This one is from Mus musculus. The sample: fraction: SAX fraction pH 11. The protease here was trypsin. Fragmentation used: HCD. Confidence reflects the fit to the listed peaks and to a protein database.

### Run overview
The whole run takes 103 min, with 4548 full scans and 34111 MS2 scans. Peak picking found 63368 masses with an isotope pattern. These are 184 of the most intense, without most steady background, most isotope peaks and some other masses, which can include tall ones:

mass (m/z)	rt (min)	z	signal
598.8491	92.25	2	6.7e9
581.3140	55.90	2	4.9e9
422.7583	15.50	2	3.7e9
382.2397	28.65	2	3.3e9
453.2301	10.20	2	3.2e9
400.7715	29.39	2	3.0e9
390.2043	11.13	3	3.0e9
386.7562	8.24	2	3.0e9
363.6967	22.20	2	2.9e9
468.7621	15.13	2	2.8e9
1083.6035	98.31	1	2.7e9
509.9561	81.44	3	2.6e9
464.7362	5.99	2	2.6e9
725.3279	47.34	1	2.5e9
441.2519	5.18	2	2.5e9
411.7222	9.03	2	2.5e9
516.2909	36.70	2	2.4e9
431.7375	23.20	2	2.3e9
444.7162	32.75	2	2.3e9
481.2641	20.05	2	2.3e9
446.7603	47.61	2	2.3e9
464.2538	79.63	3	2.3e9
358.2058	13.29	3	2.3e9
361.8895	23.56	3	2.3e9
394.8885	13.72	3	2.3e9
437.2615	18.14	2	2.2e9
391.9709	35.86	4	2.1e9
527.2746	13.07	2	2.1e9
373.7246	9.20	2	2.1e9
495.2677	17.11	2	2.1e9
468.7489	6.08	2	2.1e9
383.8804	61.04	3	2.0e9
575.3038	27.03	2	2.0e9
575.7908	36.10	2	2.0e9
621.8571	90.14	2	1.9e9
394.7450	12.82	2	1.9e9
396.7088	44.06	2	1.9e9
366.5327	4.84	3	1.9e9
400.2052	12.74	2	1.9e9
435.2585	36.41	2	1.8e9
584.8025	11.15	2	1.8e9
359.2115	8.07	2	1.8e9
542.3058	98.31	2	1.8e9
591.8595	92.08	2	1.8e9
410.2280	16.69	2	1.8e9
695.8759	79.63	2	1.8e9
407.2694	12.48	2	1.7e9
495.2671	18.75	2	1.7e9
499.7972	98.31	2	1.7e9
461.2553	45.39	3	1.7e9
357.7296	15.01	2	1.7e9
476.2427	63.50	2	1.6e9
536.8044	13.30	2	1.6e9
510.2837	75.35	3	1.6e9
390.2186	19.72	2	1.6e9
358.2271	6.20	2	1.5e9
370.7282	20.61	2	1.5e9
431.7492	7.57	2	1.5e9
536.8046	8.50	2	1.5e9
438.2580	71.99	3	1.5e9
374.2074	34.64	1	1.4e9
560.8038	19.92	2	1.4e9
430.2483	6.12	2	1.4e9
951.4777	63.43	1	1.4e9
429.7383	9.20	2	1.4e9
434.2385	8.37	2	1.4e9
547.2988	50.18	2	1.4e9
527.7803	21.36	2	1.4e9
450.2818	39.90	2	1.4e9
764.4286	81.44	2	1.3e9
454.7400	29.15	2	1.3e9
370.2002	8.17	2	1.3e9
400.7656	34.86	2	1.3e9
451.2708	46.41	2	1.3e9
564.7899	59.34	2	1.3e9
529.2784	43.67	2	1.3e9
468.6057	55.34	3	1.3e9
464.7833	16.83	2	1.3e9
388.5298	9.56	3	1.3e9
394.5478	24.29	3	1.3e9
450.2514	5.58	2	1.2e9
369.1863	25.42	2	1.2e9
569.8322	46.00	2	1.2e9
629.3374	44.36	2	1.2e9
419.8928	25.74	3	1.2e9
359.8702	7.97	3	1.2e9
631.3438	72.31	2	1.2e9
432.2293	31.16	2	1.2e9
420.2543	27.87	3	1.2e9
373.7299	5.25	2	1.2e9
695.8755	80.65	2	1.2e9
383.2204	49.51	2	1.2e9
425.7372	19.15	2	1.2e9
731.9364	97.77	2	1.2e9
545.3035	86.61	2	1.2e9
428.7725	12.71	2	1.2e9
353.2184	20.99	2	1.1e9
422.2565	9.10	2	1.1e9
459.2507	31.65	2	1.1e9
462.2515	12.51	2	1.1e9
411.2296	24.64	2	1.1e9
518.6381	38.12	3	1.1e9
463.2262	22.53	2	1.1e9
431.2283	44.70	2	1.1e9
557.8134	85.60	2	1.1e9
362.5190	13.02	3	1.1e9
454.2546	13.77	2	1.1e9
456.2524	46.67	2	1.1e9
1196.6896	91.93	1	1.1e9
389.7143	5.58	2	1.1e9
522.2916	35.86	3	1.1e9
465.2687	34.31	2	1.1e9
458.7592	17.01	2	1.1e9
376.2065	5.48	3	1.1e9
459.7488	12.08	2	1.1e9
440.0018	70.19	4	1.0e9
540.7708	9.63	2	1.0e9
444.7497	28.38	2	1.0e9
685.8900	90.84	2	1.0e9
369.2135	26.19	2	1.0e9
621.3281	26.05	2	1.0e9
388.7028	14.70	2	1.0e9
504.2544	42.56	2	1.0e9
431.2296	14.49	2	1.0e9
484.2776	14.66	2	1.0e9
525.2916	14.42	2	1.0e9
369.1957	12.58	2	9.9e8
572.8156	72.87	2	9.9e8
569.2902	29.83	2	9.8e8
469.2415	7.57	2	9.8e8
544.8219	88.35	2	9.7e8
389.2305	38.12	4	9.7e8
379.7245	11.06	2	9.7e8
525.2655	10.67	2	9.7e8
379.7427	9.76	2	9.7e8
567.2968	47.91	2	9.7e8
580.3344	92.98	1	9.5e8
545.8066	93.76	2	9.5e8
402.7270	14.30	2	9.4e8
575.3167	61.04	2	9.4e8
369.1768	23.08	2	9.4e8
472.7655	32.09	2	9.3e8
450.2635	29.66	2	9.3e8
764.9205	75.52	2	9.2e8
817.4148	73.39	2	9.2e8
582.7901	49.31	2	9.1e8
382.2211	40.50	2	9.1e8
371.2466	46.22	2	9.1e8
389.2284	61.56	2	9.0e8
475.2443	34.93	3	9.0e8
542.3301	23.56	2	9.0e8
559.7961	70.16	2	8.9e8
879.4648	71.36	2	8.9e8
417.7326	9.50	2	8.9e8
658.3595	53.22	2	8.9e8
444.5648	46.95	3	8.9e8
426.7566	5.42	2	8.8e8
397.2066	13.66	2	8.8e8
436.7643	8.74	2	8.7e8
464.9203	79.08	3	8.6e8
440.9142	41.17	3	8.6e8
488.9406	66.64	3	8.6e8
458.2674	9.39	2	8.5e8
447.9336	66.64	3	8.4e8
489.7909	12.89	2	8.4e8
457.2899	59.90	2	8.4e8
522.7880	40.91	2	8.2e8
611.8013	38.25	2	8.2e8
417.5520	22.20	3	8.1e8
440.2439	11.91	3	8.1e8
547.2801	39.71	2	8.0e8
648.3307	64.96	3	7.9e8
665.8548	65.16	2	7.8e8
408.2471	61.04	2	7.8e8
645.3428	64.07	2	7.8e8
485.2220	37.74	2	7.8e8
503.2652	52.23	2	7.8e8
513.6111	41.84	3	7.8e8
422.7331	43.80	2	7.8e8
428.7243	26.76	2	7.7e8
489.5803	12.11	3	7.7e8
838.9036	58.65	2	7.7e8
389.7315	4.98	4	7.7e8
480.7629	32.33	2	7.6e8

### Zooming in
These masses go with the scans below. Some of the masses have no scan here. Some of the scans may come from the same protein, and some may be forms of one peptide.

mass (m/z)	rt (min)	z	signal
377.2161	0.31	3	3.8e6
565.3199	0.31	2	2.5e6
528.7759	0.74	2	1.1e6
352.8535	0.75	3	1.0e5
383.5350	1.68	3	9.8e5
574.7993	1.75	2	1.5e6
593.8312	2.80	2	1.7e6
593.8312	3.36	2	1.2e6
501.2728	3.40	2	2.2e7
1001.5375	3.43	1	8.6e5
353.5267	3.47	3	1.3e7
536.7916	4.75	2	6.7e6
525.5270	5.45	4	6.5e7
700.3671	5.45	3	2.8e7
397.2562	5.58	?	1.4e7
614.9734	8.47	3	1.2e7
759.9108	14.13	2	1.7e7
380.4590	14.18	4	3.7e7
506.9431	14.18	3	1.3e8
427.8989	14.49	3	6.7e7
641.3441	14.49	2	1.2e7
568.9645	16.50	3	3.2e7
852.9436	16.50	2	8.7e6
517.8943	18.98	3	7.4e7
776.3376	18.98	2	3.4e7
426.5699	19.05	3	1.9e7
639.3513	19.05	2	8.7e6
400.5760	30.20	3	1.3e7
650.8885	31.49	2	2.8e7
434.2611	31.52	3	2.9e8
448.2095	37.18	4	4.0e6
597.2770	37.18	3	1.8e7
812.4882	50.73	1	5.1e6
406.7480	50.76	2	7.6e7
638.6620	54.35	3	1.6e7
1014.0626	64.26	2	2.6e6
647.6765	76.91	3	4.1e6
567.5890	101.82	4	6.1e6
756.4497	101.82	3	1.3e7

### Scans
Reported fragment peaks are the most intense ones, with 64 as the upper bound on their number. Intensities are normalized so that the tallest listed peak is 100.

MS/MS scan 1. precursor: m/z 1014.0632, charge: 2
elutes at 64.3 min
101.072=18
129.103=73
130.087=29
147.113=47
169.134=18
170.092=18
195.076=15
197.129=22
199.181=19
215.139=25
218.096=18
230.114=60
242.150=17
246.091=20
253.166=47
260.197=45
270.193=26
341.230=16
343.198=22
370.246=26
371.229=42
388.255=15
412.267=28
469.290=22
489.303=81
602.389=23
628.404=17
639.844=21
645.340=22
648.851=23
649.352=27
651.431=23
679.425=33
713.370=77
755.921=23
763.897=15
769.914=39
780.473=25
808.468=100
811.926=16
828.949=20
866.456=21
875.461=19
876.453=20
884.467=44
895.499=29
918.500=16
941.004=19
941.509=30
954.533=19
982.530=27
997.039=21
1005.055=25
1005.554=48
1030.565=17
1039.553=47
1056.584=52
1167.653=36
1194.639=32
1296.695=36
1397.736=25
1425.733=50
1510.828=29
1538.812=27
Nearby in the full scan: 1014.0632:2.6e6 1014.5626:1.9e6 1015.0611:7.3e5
Interpreted peaks: 147.113 [y1]; 260.197 [y2]; 388.255 [y3]; 489.303 [y4]; 602.389 [y5]; 270.193 [b2]; 341.230 [b3]; 412.267 [b4]; 469.290 [b5]; 679.425 [b7]; 808.468 [b8]; 895.499 [b9]; 982.530 [b10]; 1039.553 [b11]; 1167.653 [b12]; 1296.695 [b13]; 648.851 [b13++]; 1425.733 [b14]; 713.370 [b14++]; 1538.812 [b15]; 769.914 [b15++]; 884.467 [b17++]; 941.004 [b18++]; 129.103 [y1-H2O]; 130.087 [y1-NH3]; 370.246 [y3-H2O]; 371.229 [y3-NH3]; 253.166 [b2-NH3]; 639.844 [b13-H2O++]; 811.926 [b16-NH3++]; 875.461 [b17-H2O++]; 651.431 [a7]; 780.473 [a8]; 954.533 [a10]; 1397.736 [a14]; 1510.828 [a15]; 1005.055 [precursor-H2O++]; 1005.554 [precursor-NH3++]; 197.129 [int(IT-H2O)]; 215.139 [int(IT)]; 230.114 [int(TQ)]; 242.150 [int(QL)]; 343.198 [int(ITQ)]; 101.072 [immonium Q]; 649.352 [b13++ iso1]; 941.509 [b18++ iso1]
Assignment: LRAAGPLESSGKEEITQLK [very high]
Protein: Ribosome-binding protein 1 (Rrbp1, Q99PL5)

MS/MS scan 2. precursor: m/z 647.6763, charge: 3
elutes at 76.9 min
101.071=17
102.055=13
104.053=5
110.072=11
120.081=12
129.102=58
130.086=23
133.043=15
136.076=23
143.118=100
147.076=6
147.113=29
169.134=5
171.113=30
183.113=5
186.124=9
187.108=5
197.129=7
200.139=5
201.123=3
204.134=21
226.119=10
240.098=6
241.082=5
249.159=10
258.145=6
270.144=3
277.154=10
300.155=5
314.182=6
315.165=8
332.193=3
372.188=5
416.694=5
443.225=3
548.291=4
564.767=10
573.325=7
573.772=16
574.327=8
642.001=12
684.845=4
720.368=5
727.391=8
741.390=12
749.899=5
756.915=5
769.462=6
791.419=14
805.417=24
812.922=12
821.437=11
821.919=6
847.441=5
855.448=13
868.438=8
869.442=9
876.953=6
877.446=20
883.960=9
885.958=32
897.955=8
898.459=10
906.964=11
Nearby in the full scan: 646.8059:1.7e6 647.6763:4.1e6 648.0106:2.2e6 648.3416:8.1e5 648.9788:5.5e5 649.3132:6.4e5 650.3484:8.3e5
Interpreted peaks: 147.113 [y1]; 204.134 [y2]; 332.193 [y3]; 756.915 [y13++]; 821.437 [y14++]; 885.958 [y15++]; 171.113 [b2]; 300.155 [b3]; 684.845 [b12++]; 741.390 [b13++]; 805.417 [b14++]; 869.442 [b15++]; 897.955 [b16++]; 129.102 [y1-H2O]; 130.086 [y1-NH3]; 186.124 [y2-H2O]; 187.108 [y2-NH3]; 314.182 [y3-H2O]; 315.165 [y3-NH3]; 443.225 [y4-NH3]; 812.922 [y14-NH3++]; 876.953 [y15-H2O++]; 877.446 [y15-NH3++]; 143.118 [a2]; 642.001 [precursor-NH3+++]; 101.071 [immonium Q]; 102.055 [immonium E]; 898.459 [b16++ iso1]
Assignment: GLEEENARLREALQQGK [very high]
Protein: Pre-B-cell leukemia transcription factor-interacting protein 1 (Pbxip1, Q3TVI8)

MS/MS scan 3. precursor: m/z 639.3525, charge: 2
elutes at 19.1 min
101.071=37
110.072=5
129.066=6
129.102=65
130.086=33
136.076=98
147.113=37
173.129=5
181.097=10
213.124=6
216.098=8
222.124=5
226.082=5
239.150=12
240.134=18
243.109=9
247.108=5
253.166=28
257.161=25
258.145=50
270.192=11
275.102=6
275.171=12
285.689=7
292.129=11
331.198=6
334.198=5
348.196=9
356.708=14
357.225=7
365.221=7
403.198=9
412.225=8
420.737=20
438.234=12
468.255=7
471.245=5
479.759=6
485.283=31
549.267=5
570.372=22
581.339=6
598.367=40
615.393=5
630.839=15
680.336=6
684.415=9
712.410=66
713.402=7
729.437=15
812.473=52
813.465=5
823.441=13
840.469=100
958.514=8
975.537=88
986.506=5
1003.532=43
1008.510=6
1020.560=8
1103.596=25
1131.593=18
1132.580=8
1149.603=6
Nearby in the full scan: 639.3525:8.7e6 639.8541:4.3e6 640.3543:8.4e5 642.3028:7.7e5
Interpreted peaks: 147.113 [y1]; 275.171 [y2]; 438.234 [y3]; 680.336 [y5]; 1008.510 [y8]; 270.192 [b2]; 357.225 [b3]; 485.283 [b4]; 598.367 [b5]; 712.410 [b6]; 356.708 [b6++]; 840.469 [b7]; 420.737 [b7++]; 1003.532 [b8]; 1131.593 [b9]; 129.102 [y1-H2O]; 130.086 [y1-NH3]; 257.161 [y2-H2O]; 258.145 [y2-NH3]; 549.267 [y4-NH3]; 253.166 [b2-NH3]; 468.255 [b4-NH3]; 581.339 [b5-NH3]; 348.196 [b6-NH3++]; 823.441 [b7-NH3]; 412.225 [b7-NH3++]; 986.506 [b8-NH3]; 570.372 [a5]; 684.415 [a6]; 812.473 [a7]; 975.537 [a8]; 1103.596 [a9]; 630.839 [precursor-NH3++]; 216.098 [int(SQ)]; 243.109 [int(NQ)]; 292.129 [int(QY)]; 101.071 [immonium Q]; 136.076 [immonium Y]
Assignment: LRSQLNQYQK [very high]
Protein: Protein POF1B (Pof1b, Q8K4L4)

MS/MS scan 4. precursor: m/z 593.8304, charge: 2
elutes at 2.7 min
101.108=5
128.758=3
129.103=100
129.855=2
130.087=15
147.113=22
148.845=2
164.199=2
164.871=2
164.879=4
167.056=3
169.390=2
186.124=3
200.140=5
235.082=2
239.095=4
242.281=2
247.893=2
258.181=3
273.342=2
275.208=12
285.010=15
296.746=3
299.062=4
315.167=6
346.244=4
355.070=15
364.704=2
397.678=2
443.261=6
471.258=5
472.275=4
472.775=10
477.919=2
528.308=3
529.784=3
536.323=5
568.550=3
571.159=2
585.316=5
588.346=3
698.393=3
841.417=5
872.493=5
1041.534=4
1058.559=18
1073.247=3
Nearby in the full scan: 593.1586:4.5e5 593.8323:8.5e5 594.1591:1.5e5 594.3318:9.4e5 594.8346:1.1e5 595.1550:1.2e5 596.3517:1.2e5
Interpreted peaks: 147.113 [y1]; 275.208 [y2]; 346.244 [y3]; 588.346 [y5]; 872.493 [y8]; 1058.559 [y10]; 529.784 [y10++]; 186.124 [b2]; 315.167 [b3]; 471.258 [b5]; 841.417 [b8]; 129.103 [y1-H2O]; 130.087 [y1-NH3]; 258.181 [y2-NH3]; 1041.534 [y10-NH3]; 101.108 [a1]; 443.261 [a5]; 585.316 [precursor-NH3++]
Assignment: KGEGVQNQAKK [very high]
Protein: Ribosome-binding protein 1 (Rrbp1, Q99PL5)

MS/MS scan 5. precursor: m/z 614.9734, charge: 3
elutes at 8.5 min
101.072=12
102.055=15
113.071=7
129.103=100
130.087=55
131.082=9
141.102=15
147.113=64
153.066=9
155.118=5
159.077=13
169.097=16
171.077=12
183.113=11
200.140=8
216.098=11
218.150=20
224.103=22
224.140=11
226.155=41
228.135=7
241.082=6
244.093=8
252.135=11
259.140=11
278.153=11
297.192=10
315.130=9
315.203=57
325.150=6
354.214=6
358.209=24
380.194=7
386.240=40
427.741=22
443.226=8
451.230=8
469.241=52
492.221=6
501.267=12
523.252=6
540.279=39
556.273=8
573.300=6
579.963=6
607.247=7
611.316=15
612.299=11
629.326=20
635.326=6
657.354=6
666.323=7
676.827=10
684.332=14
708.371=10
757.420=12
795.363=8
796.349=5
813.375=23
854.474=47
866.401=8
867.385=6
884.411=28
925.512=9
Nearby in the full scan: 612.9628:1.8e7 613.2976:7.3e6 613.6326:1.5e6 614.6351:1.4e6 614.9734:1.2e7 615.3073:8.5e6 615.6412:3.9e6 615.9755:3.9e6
Interpreted peaks: 147.113 [y1]; 218.150 [y2]; 315.203 [y3]; 386.240 [y4]; 501.267 [y5]; 629.326 [y6]; 757.420 [y7]; 854.474 [y8]; 427.741 [y8++]; 925.512 [y9]; 635.326 [y12++]; 216.098 [b2]; 129.103 [y1-H2O]; 130.087 [y1-NH3]; 200.140 [y2-H2O]; 297.192 [y3-H2O]; 611.316 [y6-H2O]; 612.299 [y6-NH3]; 101.072 [a1]; 315.130 [int(QDA)]; 354.214 [int(PKQ)]; 443.226 [int(VQSQ)]; 469.241 [int(PKQD)]; 540.279 [int(PKQDA)]; 102.055 [immonium E]
Assignment: [+57.0215]-ASMVQSQEAPKQDAPAK [low]; alternatively ASM[+57.0215]VQSQEAPKQDAPAK [very low]
Too few site-determining ions to place the modification firmly.
Protein: Ribosome-binding protein 1 (Rrbp1, Q99PL5), if the peptide is right

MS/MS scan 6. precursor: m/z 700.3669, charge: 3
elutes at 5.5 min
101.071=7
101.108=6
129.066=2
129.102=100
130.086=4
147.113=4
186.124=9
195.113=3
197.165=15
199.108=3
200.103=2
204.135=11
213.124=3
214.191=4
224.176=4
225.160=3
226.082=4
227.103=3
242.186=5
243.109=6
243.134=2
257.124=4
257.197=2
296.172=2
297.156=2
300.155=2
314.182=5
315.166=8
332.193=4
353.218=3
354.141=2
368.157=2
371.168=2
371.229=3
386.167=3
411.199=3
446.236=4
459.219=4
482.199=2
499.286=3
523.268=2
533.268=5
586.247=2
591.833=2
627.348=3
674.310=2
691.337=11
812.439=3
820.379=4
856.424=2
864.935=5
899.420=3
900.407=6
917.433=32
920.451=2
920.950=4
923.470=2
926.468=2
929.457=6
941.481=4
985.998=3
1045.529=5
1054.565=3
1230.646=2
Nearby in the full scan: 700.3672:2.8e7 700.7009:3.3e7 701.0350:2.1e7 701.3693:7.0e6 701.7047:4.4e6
Interpreted peaks: 147.113 [y1]; 204.135 [y2]; 332.193 [y3]; 446.236 [y4]; 533.268 [y5]; 691.337 [y7]; 820.379 [y8]; 917.433 [y9]; 459.219 [y9++]; 1045.529 [y10]; 523.268 [y10++]; 1230.646 [y12]; 864.935 [y17++]; 929.457 [y18++]; 985.998 [y19++]; 242.186 [b2]; 371.229 [b3]; 499.286 [b5]; 627.348 [b6]; 926.468 [b9]; 1054.565 [b10]; 591.833 [b11++]; 129.102 [y1-H2O]; 130.086 [y1-NH3]; 186.124 [y2-H2O]; 314.182 [y3-H2O]; 315.166 [y3-NH3]; 674.310 [y7-NH3]; 899.420 [y9-H2O]; 900.407 [y9-NH3]; 856.424 [y17-NH3++]; 920.451 [y18-H2O++]; 920.950 [y18-NH3++]; 224.176 [b2-H2O]; 225.160 [b2-NH3]; 353.218 [b3-H2O]; 101.108 [a1]; 214.191 [a2]; 129.066 [int(GA)]; 199.108 [int(PE-CO)]; 200.103 [int(AQ)]; 227.103 [int(PE)]; 243.109 [int(QN)]; 243.134 [int(IE)]; 257.124 [int(GAQ)]; 257.197 [int(KK)]; 300.155 [int(IEG)]; 371.168 [int(QNQ)]; 386.167 [int(EGAQ)]; 586.247 [int(PEGTSN)]; 101.071 [immonium Q]
Assignment: KIEGAQNQGKKPEGTSNQGK [very high]
Protein: Ribosome-binding protein 1 (Rrbp1, Q99PL5)

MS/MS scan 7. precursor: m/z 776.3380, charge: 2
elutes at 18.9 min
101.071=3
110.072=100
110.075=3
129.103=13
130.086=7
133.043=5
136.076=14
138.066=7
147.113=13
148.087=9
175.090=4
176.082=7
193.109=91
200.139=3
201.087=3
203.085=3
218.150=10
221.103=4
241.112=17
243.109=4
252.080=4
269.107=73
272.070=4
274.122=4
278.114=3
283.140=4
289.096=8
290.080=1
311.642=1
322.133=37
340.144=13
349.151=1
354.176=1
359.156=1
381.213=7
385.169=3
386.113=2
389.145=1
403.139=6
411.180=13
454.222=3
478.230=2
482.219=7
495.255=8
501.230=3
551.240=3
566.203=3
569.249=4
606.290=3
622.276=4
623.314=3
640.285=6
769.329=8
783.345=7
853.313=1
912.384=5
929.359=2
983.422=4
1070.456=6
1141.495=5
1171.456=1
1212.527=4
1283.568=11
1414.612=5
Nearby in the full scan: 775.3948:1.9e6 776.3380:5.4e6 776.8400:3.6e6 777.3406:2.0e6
Interpreted peaks: 147.113 [y1]; 218.150 [y2]; 381.213 [y3]; 495.255 [y4]; 623.314 [y5]; 783.345 [y6]; 912.384 [y7]; 983.422 [y8]; 1070.456 [y9]; 1141.495 [y10]; 1212.527 [y11]; 1283.568 [y12]; 1414.612 [y13]; 269.107 [b2]; 340.144 [b3]; 411.180 [b4]; 482.219 [b5]; 569.249 [b6]; 640.285 [b7]; 769.329 [b8]; 385.169 [b8++]; 929.359 [b9]; 1171.456 [b11]; 129.103 [y1-H2O]; 130.086 [y1-NH3]; 200.139 [y2-H2O]; 478.230 [y4-NH3]; 606.290 [y5-NH3]; 322.133 [b3-H2O]; 551.240 [b6-H2O]; 622.276 [b7-H2O]; 311.642 [b7-H2O++]; 241.112 [a2]; 454.222 [a5]; 175.090 [int(MA-CO)]; 201.087 [int(AE)]; 203.085 [int(MA)]; 243.109 [int(QN)]; 272.070 [int(EC[+57.0215]-H2O)]; 274.122 [int(MAA)]; 278.114 [int(NY)]; 289.096 [int(C[+57.0215]Q)]; 290.080 [int(EC[+57.0215])]; 349.151 [int(NYA)]; 359.156 [int(ASAE)]; 403.139 [int(C[+57.0215]QN)]; 566.203 [int(C[+57.0215]QNY)]; 101.071 [immonium Q]; 110.072 [immonium H]; 133.043 [immonium C(cam)]; 136.076 [immonium Y]
Assignment: HMAAASAEC[+57.0215]QNYAK [very high]
Protein: Ribosome-binding protein 1 (Rrbp1, Q99PL5)

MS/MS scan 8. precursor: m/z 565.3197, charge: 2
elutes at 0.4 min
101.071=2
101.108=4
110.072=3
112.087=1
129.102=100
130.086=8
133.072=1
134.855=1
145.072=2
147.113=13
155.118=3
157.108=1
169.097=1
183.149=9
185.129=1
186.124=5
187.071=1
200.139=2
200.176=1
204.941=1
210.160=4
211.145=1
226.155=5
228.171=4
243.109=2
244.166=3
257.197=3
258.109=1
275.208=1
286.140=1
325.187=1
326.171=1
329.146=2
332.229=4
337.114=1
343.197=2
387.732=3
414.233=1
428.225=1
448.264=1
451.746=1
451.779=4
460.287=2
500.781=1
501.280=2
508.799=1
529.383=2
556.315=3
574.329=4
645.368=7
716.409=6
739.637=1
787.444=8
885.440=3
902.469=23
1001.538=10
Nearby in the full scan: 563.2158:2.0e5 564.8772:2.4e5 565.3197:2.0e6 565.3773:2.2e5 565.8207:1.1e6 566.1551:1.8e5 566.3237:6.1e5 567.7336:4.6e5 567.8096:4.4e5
Interpreted peaks: 147.113 [y1]; 275.208 [y2]; 332.229 [y3]; 460.287 [y4]; 574.329 [y5]; 645.368 [y6]; 716.409 [y7]; 787.444 [y8]; 902.469 [y9]; 1001.538 [y10]; 228.171 [b2]; 343.197 [b3]; 414.233 [b4]; 556.315 [b6]; 428.225 [b9++]; 129.102 [y1-H2O]; 130.086 [y1-NH3]; 257.197 [y2-H2O]; 885.440 [y9-NH3]; 210.160 [b2-H2O]; 211.145 [b2-NH3]; 325.187 [b3-H2O]; 326.171 [b3-NH3]; 101.108 [a1]; 200.176 [a2]; 186.124 [int(GK)]; 187.071 [int(DA)]; 243.109 [int(NQ)]; 258.109 [int(DAA)]; 286.140 [int(VDA)]; 329.146 [int(DAAA)]; 101.071 [immonium Q]
Assignment: KVDAAANQGKK [very high]
Protein: Ribosome-binding protein 1 (Rrbp1, Q99PL5)

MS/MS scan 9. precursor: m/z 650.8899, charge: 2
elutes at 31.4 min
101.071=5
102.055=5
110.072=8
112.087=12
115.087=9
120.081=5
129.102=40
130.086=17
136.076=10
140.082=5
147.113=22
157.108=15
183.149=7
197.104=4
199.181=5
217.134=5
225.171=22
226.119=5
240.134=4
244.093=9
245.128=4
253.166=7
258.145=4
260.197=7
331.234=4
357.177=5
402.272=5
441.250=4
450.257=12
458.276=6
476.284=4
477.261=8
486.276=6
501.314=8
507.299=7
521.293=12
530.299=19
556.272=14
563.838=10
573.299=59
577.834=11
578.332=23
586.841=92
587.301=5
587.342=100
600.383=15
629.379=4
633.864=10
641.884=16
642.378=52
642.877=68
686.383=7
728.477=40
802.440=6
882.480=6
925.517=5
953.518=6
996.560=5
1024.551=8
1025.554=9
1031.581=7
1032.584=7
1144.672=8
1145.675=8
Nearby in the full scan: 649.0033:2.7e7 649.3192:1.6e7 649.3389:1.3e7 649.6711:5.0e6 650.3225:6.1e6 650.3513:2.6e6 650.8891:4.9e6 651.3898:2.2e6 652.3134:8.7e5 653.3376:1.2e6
Interpreted peaks: 147.113 [y1]; 260.197 [y2]; 331.234 [y3]; 402.272 [y4]; 728.477 [y7]; 1031.581 [y10]; 1144.672 [y11]; 458.276 [b4]; 573.299 [b5]; 686.383 [b6]; 450.257 [b8++]; 521.293 [b10++]; 577.834 [b11++]; 129.102 [y1-H2O]; 130.086 [y1-NH3]; 563.838 [y11-H2O++]; 253.166 [b2-NH3]; 441.250 [b4-NH3]; 556.272 [b5-NH3]; 882.480 [b8-NH3]; 953.518 [b9-NH3]; 477.261 [b9-NH3++]; 1024.551 [b10-NH3]; 641.884 [precursor-H2O++]; 642.378 [precursor-NH3++]; 112.087 [immonium R-NH3]; 642.877 [precursor-NH3++ iso1]; 1025.554 [b10-NH3 iso1]; 1032.584 [y10 iso1]; 1145.675 [y11 iso1]
Assignment: RLTSDLGRAAIK [very high]
Protein: Ribosome-binding protein 1 (Rrbp1, Q99PL5)

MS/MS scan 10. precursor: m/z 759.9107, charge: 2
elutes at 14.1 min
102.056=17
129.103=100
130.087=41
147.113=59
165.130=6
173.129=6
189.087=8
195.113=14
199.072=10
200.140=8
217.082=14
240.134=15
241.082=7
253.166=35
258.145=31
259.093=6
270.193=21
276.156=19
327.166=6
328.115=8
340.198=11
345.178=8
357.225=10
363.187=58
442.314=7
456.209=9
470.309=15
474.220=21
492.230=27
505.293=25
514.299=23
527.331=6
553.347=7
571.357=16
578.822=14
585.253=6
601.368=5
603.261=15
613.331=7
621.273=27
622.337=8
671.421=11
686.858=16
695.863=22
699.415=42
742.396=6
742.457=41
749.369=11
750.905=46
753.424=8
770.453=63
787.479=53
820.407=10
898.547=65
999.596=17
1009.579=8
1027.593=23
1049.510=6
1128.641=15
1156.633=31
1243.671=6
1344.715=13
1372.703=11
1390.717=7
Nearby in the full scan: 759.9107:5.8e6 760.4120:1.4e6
Interpreted peaks: 147.113 [y1]; 276.156 [y2]; 363.187 [y3]; 492.230 [y4]; 621.273 [y5]; 749.369 [y6]; 820.407 [y7]; 1049.510 [y9]; 270.193 [b2]; 357.225 [b3]; 470.309 [b4]; 571.357 [b5]; 699.415 [b6]; 770.453 [b7]; 898.547 [b8]; 1027.593 [b9]; 514.299 [b9++]; 1156.633 [b10]; 578.822 [b10++]; 1243.671 [b11]; 622.337 [b11++]; 1372.703 [b12]; 686.858 [b12++]; 129.103 [y1-H2O]; 130.087 [y1-NH3]; 258.145 [y2-H2O]; 345.178 [y3-H2O]; 474.220 [y4-H2O]; 603.261 [y5-H2O]; 253.166 [b2-NH3]; 340.198 [b3-NH3]; 553.347 [b5-H2O]; 753.424 [b7-NH3]; 1009.579 [b9-H2O]; 505.293 [b9-H2O++]; 613.331 [b11-H2O++]; 442.314 [a4]; 671.421 [a6]; 742.457 [a7]; 999.596 [a9]; 1128.641 [a10]; 1344.715 [a12]; 750.905 [precursor-H2O++]; 189.087 [int(ES-CO)]; 199.072 [int(ES-H2O)]; 200.140 [int(AK)]; 217.082 [int(ES)]; 241.082 [int(EE-H2O)]; 259.093 [int(EE)]; 102.056 [immonium E]
Assignment: LRSLTQAKEESEK [very high]
Protein: Ribosome-binding protein 1 (Rrbp1, Q99PL5)

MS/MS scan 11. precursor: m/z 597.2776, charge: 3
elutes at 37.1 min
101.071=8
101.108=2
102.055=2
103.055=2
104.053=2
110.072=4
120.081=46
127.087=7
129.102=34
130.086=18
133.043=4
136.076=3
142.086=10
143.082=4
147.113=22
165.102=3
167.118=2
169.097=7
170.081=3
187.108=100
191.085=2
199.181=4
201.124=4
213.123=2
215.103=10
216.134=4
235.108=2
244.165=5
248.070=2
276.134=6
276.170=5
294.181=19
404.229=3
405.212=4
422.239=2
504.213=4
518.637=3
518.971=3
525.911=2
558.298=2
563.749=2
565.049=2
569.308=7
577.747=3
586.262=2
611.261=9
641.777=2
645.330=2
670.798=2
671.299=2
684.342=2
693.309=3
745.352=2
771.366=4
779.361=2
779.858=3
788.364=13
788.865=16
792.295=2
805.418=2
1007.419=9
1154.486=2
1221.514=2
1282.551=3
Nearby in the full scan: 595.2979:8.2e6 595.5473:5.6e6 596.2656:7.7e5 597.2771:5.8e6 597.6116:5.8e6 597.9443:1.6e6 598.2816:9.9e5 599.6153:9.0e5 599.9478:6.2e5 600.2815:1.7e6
Interpreted peaks: 147.113 [y1]; 294.181 [y2]; 422.239 [y3]; 569.308 [y4]; 771.366 [y6]; 788.364 [y13++]; 525.911 [y13+++]; 215.103 [b2]; 1221.514 [b11]; 611.261 [b11++]; 129.102 [y1-H2O]; 130.086 [y1-NH3]; 276.170 [y2-H2O]; 404.229 [y3-H2O]; 405.212 [y3-NH3]; 779.361 [y13-H2O++]; 779.858 [y13-NH3++]; 187.108 [a2]; 216.134 [int(SK)]; 248.070 [int(SC[+57.0215])]; 276.134 [int(FQ)]; 101.071 [immonium Q]; 101.108 [immonium K]; 102.055 [immonium E]; 120.081 [immonium F]; 133.043 [immonium C(cam)]; 788.865 [y13++ iso1]
Assignment: DVSKREGSC[+57.0215]SDFQFK [very high]
Protein: Protein POF1B (Pof1b, Q8K4L4)

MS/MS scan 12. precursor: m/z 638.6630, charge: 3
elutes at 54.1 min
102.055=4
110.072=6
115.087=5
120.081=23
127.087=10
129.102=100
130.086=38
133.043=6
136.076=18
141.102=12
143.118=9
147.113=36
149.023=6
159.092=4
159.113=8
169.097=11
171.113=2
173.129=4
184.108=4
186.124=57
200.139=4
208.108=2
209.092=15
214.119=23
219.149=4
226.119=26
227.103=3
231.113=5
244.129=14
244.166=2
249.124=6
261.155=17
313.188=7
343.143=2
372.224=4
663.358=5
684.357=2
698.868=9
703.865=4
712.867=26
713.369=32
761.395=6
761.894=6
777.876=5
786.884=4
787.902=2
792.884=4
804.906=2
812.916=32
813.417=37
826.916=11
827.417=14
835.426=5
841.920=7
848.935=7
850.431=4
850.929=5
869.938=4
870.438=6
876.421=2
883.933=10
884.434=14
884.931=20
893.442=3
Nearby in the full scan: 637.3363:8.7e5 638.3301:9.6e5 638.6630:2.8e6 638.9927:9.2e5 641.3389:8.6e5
Interpreted peaks: 147.113 [y1]; 261.155 [y2]; 850.431 [y14++]; 214.119 [b2]; 313.188 [b3]; 761.395 [b6]; 684.357 [b11++]; 712.867 [b12++]; 826.916 [b14++]; 883.933 [b15++]; 129.102 [y1-H2O]; 130.086 [y1-NH3]; 244.129 [y2-NH3]; 841.920 [y14-NH3++]; 703.865 [b12-H2O++]; 186.124 [a2]; 343.143 [int(PMN)]; 102.055 [immonium E]; 136.076 [immonium Y]; 713.369 [b12++ iso1]; 827.417 [b14++ iso1]; 850.929 [y14++ iso1]; 884.434 [b15++ iso1]; 884.931 [b15++ iso2]
Assignment: NVVYERVRTYSGPMNK at M+1 [high]
Protein: Protein POF1B (Pof1b, Q8K4L4)

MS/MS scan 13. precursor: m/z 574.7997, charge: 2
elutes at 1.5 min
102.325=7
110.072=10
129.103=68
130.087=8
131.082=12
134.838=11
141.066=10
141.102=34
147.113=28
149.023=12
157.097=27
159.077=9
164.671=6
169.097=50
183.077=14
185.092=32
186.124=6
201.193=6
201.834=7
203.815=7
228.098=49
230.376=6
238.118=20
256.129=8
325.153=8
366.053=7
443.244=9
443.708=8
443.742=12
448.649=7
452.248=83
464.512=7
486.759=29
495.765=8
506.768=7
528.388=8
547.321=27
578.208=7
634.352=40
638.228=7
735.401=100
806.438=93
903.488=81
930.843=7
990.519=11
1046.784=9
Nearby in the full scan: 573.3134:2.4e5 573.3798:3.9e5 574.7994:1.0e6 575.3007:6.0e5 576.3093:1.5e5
Interpreted peaks: 147.113 [y1]; 547.321 [y5]; 634.352 [y6]; 735.401 [y7]; 806.438 [y8]; 903.488 [y9]; 452.248 [y9++]; 990.519 [y10]; 495.765 [y10++]; 159.077 [b2]; 129.103 [y1-H2O]; 130.087 [y1-NH3]; 443.244 [y9-H2O++]; 486.759 [y10-H2O++]; 141.066 [b2-H2O]; 228.098 [b3-H2O]; 325.153 [b4-H2O]; 131.082 [a2]; 141.102 [int(PA-CO)]; 157.097 [int(SP-CO)]; 169.097 [int(PA)]; 185.092 [int(SP)]; 186.124 [int(GK)]; 238.118 [int(SPA-H2O)]; 256.129 [int(SPA)]
Assignment: ASSPATSSQGKK [very high]
Protein: Ribosome-binding protein 1 (Rrbp1, Q99PL5)

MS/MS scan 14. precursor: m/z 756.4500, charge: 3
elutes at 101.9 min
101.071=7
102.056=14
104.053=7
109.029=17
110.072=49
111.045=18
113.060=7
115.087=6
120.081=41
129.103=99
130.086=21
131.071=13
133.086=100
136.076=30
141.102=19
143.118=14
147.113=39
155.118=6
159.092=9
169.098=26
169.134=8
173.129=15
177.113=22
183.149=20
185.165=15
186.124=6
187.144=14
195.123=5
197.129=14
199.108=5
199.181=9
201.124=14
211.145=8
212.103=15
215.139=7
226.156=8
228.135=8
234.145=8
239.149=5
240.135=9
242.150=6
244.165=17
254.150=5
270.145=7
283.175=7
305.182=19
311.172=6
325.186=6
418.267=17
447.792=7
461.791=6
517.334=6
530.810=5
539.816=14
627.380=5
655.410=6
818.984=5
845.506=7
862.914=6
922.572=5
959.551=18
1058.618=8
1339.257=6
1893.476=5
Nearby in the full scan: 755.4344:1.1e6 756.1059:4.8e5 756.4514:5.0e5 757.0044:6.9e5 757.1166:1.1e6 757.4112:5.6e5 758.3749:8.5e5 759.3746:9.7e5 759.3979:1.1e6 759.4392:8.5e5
Interpreted peaks: 147.113 [y1]; 234.145 [y2]; 305.182 [y3]; 418.267 [y4]; 517.334 [y5]; 845.506 [y8]; 959.551 [y9]; 1058.618 [y10]; 655.410 [b6]; 922.572 [b9]; 461.791 [b9++]; 129.103 [y1-H2O]; 130.086 [y1-NH3]; 201.124 [y4-NH3++]; 627.380 [y6-H2O]; 211.145 [b2-NH3]; 141.102 [b3-H2O++]; 539.816 [b11-H2O++]; 101.071 [immonium Q]; 102.056 [immonium E]
Assignment: KVAKVEPAVSSIVNSIQVLASK [high]
Protein: Ribosome-binding protein 1 (Rrbp1, Q99PL5)

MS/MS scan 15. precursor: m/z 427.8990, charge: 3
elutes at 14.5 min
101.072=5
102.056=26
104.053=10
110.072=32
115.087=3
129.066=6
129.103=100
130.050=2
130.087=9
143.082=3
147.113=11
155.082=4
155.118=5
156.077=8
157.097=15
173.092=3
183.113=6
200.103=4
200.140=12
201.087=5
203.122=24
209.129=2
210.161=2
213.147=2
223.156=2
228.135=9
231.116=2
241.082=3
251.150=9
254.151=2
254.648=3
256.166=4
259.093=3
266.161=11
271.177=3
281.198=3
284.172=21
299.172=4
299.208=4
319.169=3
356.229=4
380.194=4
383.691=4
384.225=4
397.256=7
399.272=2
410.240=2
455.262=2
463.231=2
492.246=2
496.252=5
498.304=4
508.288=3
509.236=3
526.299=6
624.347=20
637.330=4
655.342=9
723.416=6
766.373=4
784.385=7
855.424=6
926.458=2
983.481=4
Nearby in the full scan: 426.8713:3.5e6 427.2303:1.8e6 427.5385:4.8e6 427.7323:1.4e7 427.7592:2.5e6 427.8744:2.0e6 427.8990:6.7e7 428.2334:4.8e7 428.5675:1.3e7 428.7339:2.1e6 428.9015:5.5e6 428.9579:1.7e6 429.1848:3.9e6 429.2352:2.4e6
Interpreted peaks: 147.113 [y1]; 284.172 [y2]; 397.256 [y3]; 526.299 [y4]; 655.342 [y5]; 784.385 [y6]; 855.424 [y7]; 926.458 [y8]; 983.481 [y9]; 492.246 [y9++]; 200.140 [b2]; 299.208 [b3]; 356.229 [b4]; 498.304 [b6]; 129.103 [y1-H2O]; 130.087 [y1-NH3]; 266.161 [y2-H2O]; 508.288 [y4-H2O]; 254.648 [y4-H2O++]; 637.330 [y5-H2O]; 319.169 [y5-H2O++]; 766.373 [y6-H2O]; 383.691 [y6-H2O++]; 183.113 [b2-NH3]; 281.198 [b3-H2O]; 410.240 [b5-NH3]; 200.103 [int(GAA)]; 228.135 [int(VGA)]; 299.172 [int(VGAA)]; 380.194 [int(ELH)]; 509.236 [int(EELH)]; 102.056 [immonium E]; 110.072 [immonium H]
Assignment: AKVGAAEEELHK [very high]
Protein: Ribosome-binding protein 1 (Rrbp1, Q99PL5)

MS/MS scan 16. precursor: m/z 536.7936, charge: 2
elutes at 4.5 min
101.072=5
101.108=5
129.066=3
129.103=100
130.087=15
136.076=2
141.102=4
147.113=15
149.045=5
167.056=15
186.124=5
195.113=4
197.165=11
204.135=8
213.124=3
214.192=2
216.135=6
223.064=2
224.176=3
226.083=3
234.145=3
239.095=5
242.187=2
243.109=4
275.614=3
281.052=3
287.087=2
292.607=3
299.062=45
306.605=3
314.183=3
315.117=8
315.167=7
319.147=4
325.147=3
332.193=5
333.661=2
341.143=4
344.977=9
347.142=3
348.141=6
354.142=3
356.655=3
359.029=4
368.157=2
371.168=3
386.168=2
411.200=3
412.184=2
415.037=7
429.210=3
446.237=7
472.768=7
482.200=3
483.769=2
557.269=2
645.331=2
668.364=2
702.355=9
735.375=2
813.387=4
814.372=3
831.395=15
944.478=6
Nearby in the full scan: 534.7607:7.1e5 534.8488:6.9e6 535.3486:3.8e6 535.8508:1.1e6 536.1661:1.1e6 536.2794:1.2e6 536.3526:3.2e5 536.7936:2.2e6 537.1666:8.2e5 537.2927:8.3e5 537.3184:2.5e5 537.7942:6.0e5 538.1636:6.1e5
Against scan 6, the neutral mass is about 1026.51 Da lighter. Recurring here: that scan's b2, y1, y2, y3 and y4.
Interpreted peaks: 147.113 [y1]; 204.135 [y2]; 332.193 [y3]; 446.237 [y4]; 645.331 [y6]; 702.355 [y7]; 831.395 [y8]; 944.478 [y9]; 242.187 [b2]; 129.103 [y1-H2O]; 130.087 [y1-NH3]; 186.124 [y2-H2O]; 314.183 [y3-H2O]; 315.167 [y3-NH3]; 429.210 [y4-NH3]; 557.269 [y5-NH3]; 813.387 [y8-H2O]; 814.372 [y8-NH3]; 224.176 [b2-H2O]; 101.108 [a1]; 214.192 [a2]; 371.168 [int(QNQ)]; 386.168 [int(EGAQ)]; 101.072 [immonium Q]
Assignment: KIEGAQNQGK [very high]
Protein: Ribosome-binding protein 1 (Rrbp1, Q99PL5)

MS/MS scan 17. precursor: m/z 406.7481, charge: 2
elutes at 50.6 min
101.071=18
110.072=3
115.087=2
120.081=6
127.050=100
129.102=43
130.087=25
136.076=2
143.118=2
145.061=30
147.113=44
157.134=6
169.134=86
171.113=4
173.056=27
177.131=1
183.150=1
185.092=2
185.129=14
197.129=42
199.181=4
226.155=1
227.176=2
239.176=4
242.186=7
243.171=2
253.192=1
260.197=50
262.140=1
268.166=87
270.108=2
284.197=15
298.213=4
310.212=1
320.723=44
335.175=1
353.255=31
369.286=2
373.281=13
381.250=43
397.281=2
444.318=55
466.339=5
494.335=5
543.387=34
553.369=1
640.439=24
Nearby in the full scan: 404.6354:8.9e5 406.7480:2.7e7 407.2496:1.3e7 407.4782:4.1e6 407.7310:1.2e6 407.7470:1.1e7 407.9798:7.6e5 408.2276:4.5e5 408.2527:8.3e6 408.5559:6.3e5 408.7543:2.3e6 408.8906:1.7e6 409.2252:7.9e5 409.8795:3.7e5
Interpreted peaks: 147.113 [y1]; 260.197 [y2]; 373.281 [y3]; 444.318 [y4]; 543.387 [y5]; 640.439 [y6]; 320.723 [y6++]; 173.056 [b2]; 270.108 [b3]; 129.102 [y1-H2O]; 130.087 [y1-NH3]; 242.186 [y2-H2O]; 243.171 [y2-NH3]; 145.061 [a2]; 268.166 [int(PVA)]; 284.197 [int(VAI)]; 298.213 [int(AIL)]; 381.250 [int(PVAI)]; 397.281 [int(VAIL)]; 494.335 [int(PVAIL)]
Assignment: GDPVAILK [very high]
Protein: Ribosome-binding protein 1 (Rrbp1, Q99PL5)

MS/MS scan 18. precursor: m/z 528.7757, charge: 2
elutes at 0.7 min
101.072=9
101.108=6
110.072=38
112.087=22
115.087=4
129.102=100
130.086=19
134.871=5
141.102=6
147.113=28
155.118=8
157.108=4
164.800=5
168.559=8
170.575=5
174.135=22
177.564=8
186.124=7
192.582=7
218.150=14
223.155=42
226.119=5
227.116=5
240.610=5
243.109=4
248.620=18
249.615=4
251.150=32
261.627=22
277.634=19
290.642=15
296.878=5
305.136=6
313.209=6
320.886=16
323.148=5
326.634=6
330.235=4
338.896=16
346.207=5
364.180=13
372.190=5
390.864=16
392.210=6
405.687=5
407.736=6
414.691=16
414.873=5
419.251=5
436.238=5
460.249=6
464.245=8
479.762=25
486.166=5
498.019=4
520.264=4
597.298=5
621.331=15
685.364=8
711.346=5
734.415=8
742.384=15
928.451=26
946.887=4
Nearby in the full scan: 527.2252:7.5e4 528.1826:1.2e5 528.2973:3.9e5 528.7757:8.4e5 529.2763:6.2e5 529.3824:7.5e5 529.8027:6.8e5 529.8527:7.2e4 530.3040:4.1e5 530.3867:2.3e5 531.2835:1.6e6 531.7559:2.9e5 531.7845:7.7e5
Interpreted peaks: 147.113 [y1]; 218.150 [y2]; 346.207 [y3]; 460.249 [y4]; 685.364 [y6]; 742.384 [y7]; 928.451 [y9]; 186.124 [b2]; 372.190 [b4]; 597.298 [b6]; 711.346 [b7]; 129.102 [y1-H2O]; 130.086 [y1-NH3]; 226.119 [b5-H2O++]; 290.642 [b6-NH3++]; 101.108 [a1]; 520.264 [precursor-NH3++]; 101.072 [immonium Q]
Assignment: KGEGPQNQAK [very high]
Protein: Ribosome-binding protein 1 (Rrbp1, Q99PL5)

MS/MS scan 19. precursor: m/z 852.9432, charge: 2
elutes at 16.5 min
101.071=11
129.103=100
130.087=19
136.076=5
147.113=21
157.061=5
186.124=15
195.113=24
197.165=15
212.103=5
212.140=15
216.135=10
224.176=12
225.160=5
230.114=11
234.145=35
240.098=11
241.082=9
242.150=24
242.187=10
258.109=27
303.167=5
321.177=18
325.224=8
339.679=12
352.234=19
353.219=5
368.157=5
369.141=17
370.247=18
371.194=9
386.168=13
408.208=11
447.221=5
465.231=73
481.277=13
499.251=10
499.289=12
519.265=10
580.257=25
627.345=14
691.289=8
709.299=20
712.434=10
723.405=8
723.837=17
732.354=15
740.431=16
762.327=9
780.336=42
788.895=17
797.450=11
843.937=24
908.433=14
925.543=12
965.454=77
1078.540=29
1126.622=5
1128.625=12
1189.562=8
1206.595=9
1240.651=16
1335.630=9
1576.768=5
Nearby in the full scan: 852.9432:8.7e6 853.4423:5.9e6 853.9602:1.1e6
Interpreted peaks: 147.113 [y1]; 234.145 [y2]; 321.177 [y3]; 408.208 [y4]; 465.231 [y5]; 580.257 [y6]; 709.299 [y7]; 780.336 [y8]; 908.433 [y9]; 965.454 [y10]; 1078.540 [y11]; 1206.595 [y12]; 1335.630 [y13]; 732.354 [y14++]; 1576.768 [y15]; 788.895 [y15++]; 242.187 [b2]; 370.247 [b3]; 499.289 [b4]; 627.345 [b5]; 740.431 [b6]; 797.450 [b7]; 925.543 [b8]; 1240.651 [b11]; 129.103 [y1-H2O]; 130.087 [y1-NH3]; 216.135 [y2-H2O]; 303.167 [y3-H2O]; 447.221 [y5-H2O]; 691.289 [y7-H2O]; 762.327 [y8-H2O]; 1189.562 [y12-NH3]; 723.837 [y14-NH3++]; 224.176 [b2-H2O]; 225.160 [b2-NH3]; 352.234 [b3-H2O]; 353.219 [b3-NH3]; 481.277 [b4-H2O]; 723.405 [b6-NH3]; 712.434 [a6]; 843.937 [precursor-H2O++]; 186.124 [int(GK)]; 230.114 [int(QE-CO)]; 240.098 [int(QE-H2O)]; 242.150 [int(LQ)]; 258.109 [int(QE)]; 368.157 [int(QEQ-H2O)]; 371.194 [int(LQE)]; 386.168 [int(QEQ)]; 499.251 [int(LQEQ)]; 101.071 [immonium Q]
Assignment: KLQEQLGKAEDGSSSK [very high]
Protein: Ribosome-binding protein 1 (Rrbp1, Q99PL5)

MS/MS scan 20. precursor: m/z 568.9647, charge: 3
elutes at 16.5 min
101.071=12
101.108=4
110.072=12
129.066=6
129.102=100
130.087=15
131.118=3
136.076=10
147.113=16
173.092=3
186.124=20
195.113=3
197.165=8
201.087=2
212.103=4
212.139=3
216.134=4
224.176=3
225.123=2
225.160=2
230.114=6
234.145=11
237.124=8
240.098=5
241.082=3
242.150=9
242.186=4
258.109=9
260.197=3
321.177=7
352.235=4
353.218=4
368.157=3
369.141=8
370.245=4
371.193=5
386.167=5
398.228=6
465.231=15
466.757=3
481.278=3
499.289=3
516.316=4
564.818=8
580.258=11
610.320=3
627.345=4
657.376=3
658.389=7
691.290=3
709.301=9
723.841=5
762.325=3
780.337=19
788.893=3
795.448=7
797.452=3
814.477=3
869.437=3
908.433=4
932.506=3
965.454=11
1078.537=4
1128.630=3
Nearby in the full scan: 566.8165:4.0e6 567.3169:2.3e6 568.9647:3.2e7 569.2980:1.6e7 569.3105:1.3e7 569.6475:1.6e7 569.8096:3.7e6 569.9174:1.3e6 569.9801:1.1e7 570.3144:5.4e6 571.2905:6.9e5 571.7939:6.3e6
Same neutral mass as scan 19, at another charge and at about the same time. The peaks in common include that scan's y5, y6, y7, y8, y9, y10, y11 and y15++.
Interpreted peaks: 147.113 [y1]; 234.145 [y2]; 321.177 [y3]; 465.231 [y5]; 580.258 [y6]; 709.301 [y7]; 780.337 [y8]; 908.433 [y9]; 965.454 [y10]; 1078.537 [y11]; 788.893 [y15++]; 242.186 [b2]; 370.245 [b3]; 499.289 [b4]; 627.345 [b5]; 797.452 [b7]; 129.102 [y1-H2O]; 130.087 [y1-NH3]; 216.134 [y2-H2O]; 691.290 [y7-H2O]; 762.325 [y8-H2O]; 723.841 [y14-NH3++]; 224.176 [b2-H2O]; 225.160 [b2-NH3]; 352.235 [b3-H2O]; 353.218 [b3-NH3]; 481.278 [b4-H2O]; 610.320 [b5-NH3]; 101.108 [a1]; 368.157 [int(QEQ-H2O)]; 371.193 [int(LQE)]; 386.167 [int(QEQ)]; 101.071 [immonium Q]
Assignment: KLQEQLGKAEDGSSSK [very high]
Protein: Ribosome-binding protein 1 (Rrbp1, Q99PL5)
Probably mixed in: GATYGKPVHHGVNQLK, 3+, precursor 569.31. Ions: 129.066 [b2]; 230.114 [b3]; 260.197 [y2]; 658.389 [y6]; 795.448 [y7]; 932.506 [y8]; 1128.630 [y10]

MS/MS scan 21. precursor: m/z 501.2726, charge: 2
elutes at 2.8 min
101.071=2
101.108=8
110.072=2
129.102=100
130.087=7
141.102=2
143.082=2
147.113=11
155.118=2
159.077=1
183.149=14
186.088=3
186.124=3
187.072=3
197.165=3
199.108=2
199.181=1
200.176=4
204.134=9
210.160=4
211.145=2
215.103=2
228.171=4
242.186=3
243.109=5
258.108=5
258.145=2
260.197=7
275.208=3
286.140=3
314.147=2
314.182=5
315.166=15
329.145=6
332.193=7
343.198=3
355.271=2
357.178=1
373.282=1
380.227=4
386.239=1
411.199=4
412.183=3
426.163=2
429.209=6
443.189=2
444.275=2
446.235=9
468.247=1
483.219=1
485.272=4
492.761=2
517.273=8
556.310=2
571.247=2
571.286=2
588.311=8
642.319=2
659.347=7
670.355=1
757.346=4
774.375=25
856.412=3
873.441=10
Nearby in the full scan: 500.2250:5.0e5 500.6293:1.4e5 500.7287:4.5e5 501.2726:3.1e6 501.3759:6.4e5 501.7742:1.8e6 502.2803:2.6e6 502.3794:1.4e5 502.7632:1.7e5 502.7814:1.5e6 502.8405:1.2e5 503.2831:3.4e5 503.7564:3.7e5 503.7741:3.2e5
Against scan 8, the neutral mass is about 128.09 Da lighter. Recurring here: that scan's b2, b3, b6 and y1. Moved by the same mass: scan 8's y3 to 204.134 (y2 here), y4 to 332.193 (y3 here), y5 to 446.235 (y4 here), y6 to 517.273 (y5 here), y7 to 588.311 (y6 here).
Interpreted peaks: 147.113 [y1]; 204.134 [y2]; 332.193 [y3]; 446.235 [y4]; 517.273 [y5]; 588.311 [y6]; 659.347 [y7]; 774.375 [y8]; 873.441 [y9]; 228.171 [b2]; 343.198 [b3]; 485.272 [b5]; 556.310 [b6]; 670.355 [b7]; 129.102 [y1-H2O]; 130.087 [y1-NH3]; 186.124 [y2-H2O]; 314.182 [y3-H2O]; 315.166 [y3-NH3]; 429.209 [y4-NH3]; 571.286 [y6-NH3]; 642.319 [y7-NH3]; 757.346 [y8-NH3]; 856.412 [y9-NH3]; 210.160 [b2-H2O]; 211.145 [b2-NH3]; 468.247 [b5-NH3]; 101.108 [a1]; 200.176 [a2]; 492.761 [precursor-NH3++]; 143.082 [int(AA)]; 159.077 [int(DA-CO)]; 186.088 [int(AN)]; 187.072 [int(DA)]; 215.103 [int(VD)]; 243.109 [int(NQ)]; 258.108 [int(DAA)]; 286.140 [int(VDA)]; 314.147 [int(ANQ)]; 329.145 [int(DAAA)]; 357.178 [int(VDAA)]; 101.071 [immonium Q]
Assignment: KVDAAANQGK [very high]
Protein: Ribosome-binding protein 1 (Rrbp1, Q99PL5)

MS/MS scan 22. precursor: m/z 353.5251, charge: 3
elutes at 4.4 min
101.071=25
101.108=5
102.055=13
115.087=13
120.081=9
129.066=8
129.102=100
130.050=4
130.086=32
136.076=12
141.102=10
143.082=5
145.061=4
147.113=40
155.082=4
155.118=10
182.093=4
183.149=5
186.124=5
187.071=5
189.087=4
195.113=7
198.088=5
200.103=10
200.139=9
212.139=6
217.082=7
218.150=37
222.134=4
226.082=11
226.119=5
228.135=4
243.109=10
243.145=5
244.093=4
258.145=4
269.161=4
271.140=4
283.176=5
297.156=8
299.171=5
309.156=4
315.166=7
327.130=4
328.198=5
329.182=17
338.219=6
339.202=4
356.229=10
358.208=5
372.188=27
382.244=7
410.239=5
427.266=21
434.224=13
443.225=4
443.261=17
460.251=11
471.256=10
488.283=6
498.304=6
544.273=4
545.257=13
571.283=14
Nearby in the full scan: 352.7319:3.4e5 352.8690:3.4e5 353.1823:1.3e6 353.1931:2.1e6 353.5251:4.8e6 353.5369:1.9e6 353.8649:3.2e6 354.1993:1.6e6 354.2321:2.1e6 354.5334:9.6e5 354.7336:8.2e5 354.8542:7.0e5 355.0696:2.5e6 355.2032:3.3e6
Relative to scan 4, the neutral mass is about 128.09 Da lighter. Shared peaks include that scan's b2, b3, b5 and y1. Shifted by that mass: that scan's y3 to 218.150 (y2 here), y5 to 460.251 (y4 here).
Interpreted peaks: 147.113 [y1]; 218.150 [y2]; 460.251 [y4]; 186.124 [b2]; 315.166 [b3]; 372.188 [b4]; 471.256 [b5]; 129.102 [y1-H2O]; 130.086 [y1-NH3]; 200.139 [y2-H2O]; 328.198 [y3-H2O]; 329.182 [y3-NH3]; 443.225 [y4-NH3]; 571.283 [y5-NH3]; 297.156 [b3-H2O]; 101.108 [a1]; 443.261 [a5]; 226.082 [int(GEG-H2O)]; 244.093 [int(GEG)]; 101.071 [immonium Q]; 102.055 [immonium E]
Assignment: KGEGVQNQAK [very high]
Protein: Ribosome-binding protein 1 (Rrbp1, Q99PL5)

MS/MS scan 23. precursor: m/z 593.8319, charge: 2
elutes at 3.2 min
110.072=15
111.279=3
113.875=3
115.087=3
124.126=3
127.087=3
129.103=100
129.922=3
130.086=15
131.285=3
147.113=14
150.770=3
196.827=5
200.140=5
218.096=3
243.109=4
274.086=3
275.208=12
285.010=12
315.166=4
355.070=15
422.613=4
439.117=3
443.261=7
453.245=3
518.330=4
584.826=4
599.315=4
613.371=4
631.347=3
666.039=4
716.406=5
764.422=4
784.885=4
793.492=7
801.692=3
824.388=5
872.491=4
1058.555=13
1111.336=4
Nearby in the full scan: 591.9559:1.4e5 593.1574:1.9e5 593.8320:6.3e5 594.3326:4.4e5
The same precursor as scan 4. Shared peaks include that scan's b3, y1, y2, y8 and y10.
Interpreted peaks: 147.113 [y1]; 275.208 [y2]; 716.406 [y6]; 872.491 [y8]; 1058.555 [y10]; 315.166 [b3]; 599.315 [b6]; 129.103 [y1-H2O]; 130.086 [y1-NH3]; 453.245 [b5-H2O]; 824.388 [b8-NH3]; 584.826 [precursor-H2O++]
Assignment: KGEGVQNQAKK [very high]
Protein: Ribosome-binding protein 1 (Rrbp1, Q99PL5)

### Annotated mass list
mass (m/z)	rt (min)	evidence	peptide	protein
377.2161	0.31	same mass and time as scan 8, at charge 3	KVDAAANQGKK	Rrbp1
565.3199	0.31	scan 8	KVDAAANQGKK	Rrbp1
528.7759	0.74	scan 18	KGEGPQNQAK	Rrbp1
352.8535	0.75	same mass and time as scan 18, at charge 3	KGEGPQNQAK	Rrbp1
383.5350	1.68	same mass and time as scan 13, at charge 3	ASSPATSSQGKK	Rrbp1
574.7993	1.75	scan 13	ASSPATSSQGKK	Rrbp1
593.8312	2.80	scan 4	KGEGVQNQAKK	Rrbp1
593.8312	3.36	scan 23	KGEGVQNQAKK	Rrbp1
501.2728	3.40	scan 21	KVDAAANQGK	Rrbp1
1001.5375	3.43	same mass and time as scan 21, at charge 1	KVDAAANQGK	Rrbp1
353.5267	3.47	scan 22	KGEGVQNQAK	Rrbp1
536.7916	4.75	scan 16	KIEGAQNQGK	Rrbp1
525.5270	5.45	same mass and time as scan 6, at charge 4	KIEGAQNQGKKPEGTSNQGK	Rrbp1
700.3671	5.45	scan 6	KIEGAQNQGKKPEGTSNQGK	Rrbp1
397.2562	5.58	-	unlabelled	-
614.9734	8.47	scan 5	[+57.0215]-ASMVQSQEAPKQDAPAK (uncertain)	Rrbp1, if the peptide is right
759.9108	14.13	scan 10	LRSLTQAKEESEK	Rrbp1
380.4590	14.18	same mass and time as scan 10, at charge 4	LRSLTQAKEESEK	Rrbp1
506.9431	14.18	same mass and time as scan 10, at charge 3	LRSLTQAKEESEK	Rrbp1
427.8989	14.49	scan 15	AKVGAAEEELHK	Rrbp1
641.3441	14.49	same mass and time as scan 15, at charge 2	AKVGAAEEELHK	Rrbp1
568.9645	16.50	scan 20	KLQEQLGKAEDGSSSK	Rrbp1
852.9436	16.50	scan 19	KLQEQLGKAEDGSSSK	Rrbp1
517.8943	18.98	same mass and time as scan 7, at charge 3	HMAAASAEC[+57.0215]QNYAK	Rrbp1
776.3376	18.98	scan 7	HMAAASAEC[+57.0215]QNYAK	Rrbp1
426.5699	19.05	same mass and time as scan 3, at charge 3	LRSQLNQYQK	Pof1b
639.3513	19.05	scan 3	LRSQLNQYQK	Pof1b
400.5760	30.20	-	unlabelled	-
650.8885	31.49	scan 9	RLTSDLGRAAIK	Rrbp1
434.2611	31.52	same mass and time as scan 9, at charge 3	RLTSDLGRAAIK	Rrbp1
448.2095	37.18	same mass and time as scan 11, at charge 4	DVSKREGSC[+57.0215]SDFQFK	Pof1b
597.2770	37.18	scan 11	DVSKREGSC[+57.0215]SDFQFK	Pof1b
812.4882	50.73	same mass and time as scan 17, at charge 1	GDPVAILK	Rrbp1
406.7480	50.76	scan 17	GDPVAILK	Rrbp1
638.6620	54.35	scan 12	NVVYERVRTYSGPMNK at M+1	Pof1b
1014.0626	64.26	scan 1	LRAAGPLESSGKEEITQLK	Rrbp1
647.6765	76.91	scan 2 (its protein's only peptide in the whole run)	GLEEENARLREALQQGK	Pbxip1 (rests on one peptide)
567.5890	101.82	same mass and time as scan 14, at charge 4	KVAKVEPAVSSIVNSIQVLASK	Rrbp1
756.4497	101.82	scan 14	KVAKVEPAVSSIVNSIQVLASK	Rrbp1

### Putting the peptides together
- Scans 1, 4, 6, 7, 8, 9, 10, 13, 14, 15, 16, 17, 18, 19, 20, 21, 22 and 23: 16 peptides of Ribosome-binding protein 1 (Rrbp1, Q99PL5). These scans cover residues 145-166, 189-200, 370-380, 431-450, 662-671, 792-802, 895-902, 1242-1254, 1357-1368, 1407-1420, 1527-1545, 1553-1564 and 1585-1600 of its 1605 residues. Scan 5 may belong here too.
- Scans 3, 11 and 12: 3 peptides of Protein POF1B (Pof1b, Q8K4L4). These scans cover residues 47-62 and 476-500 of its 587 residues.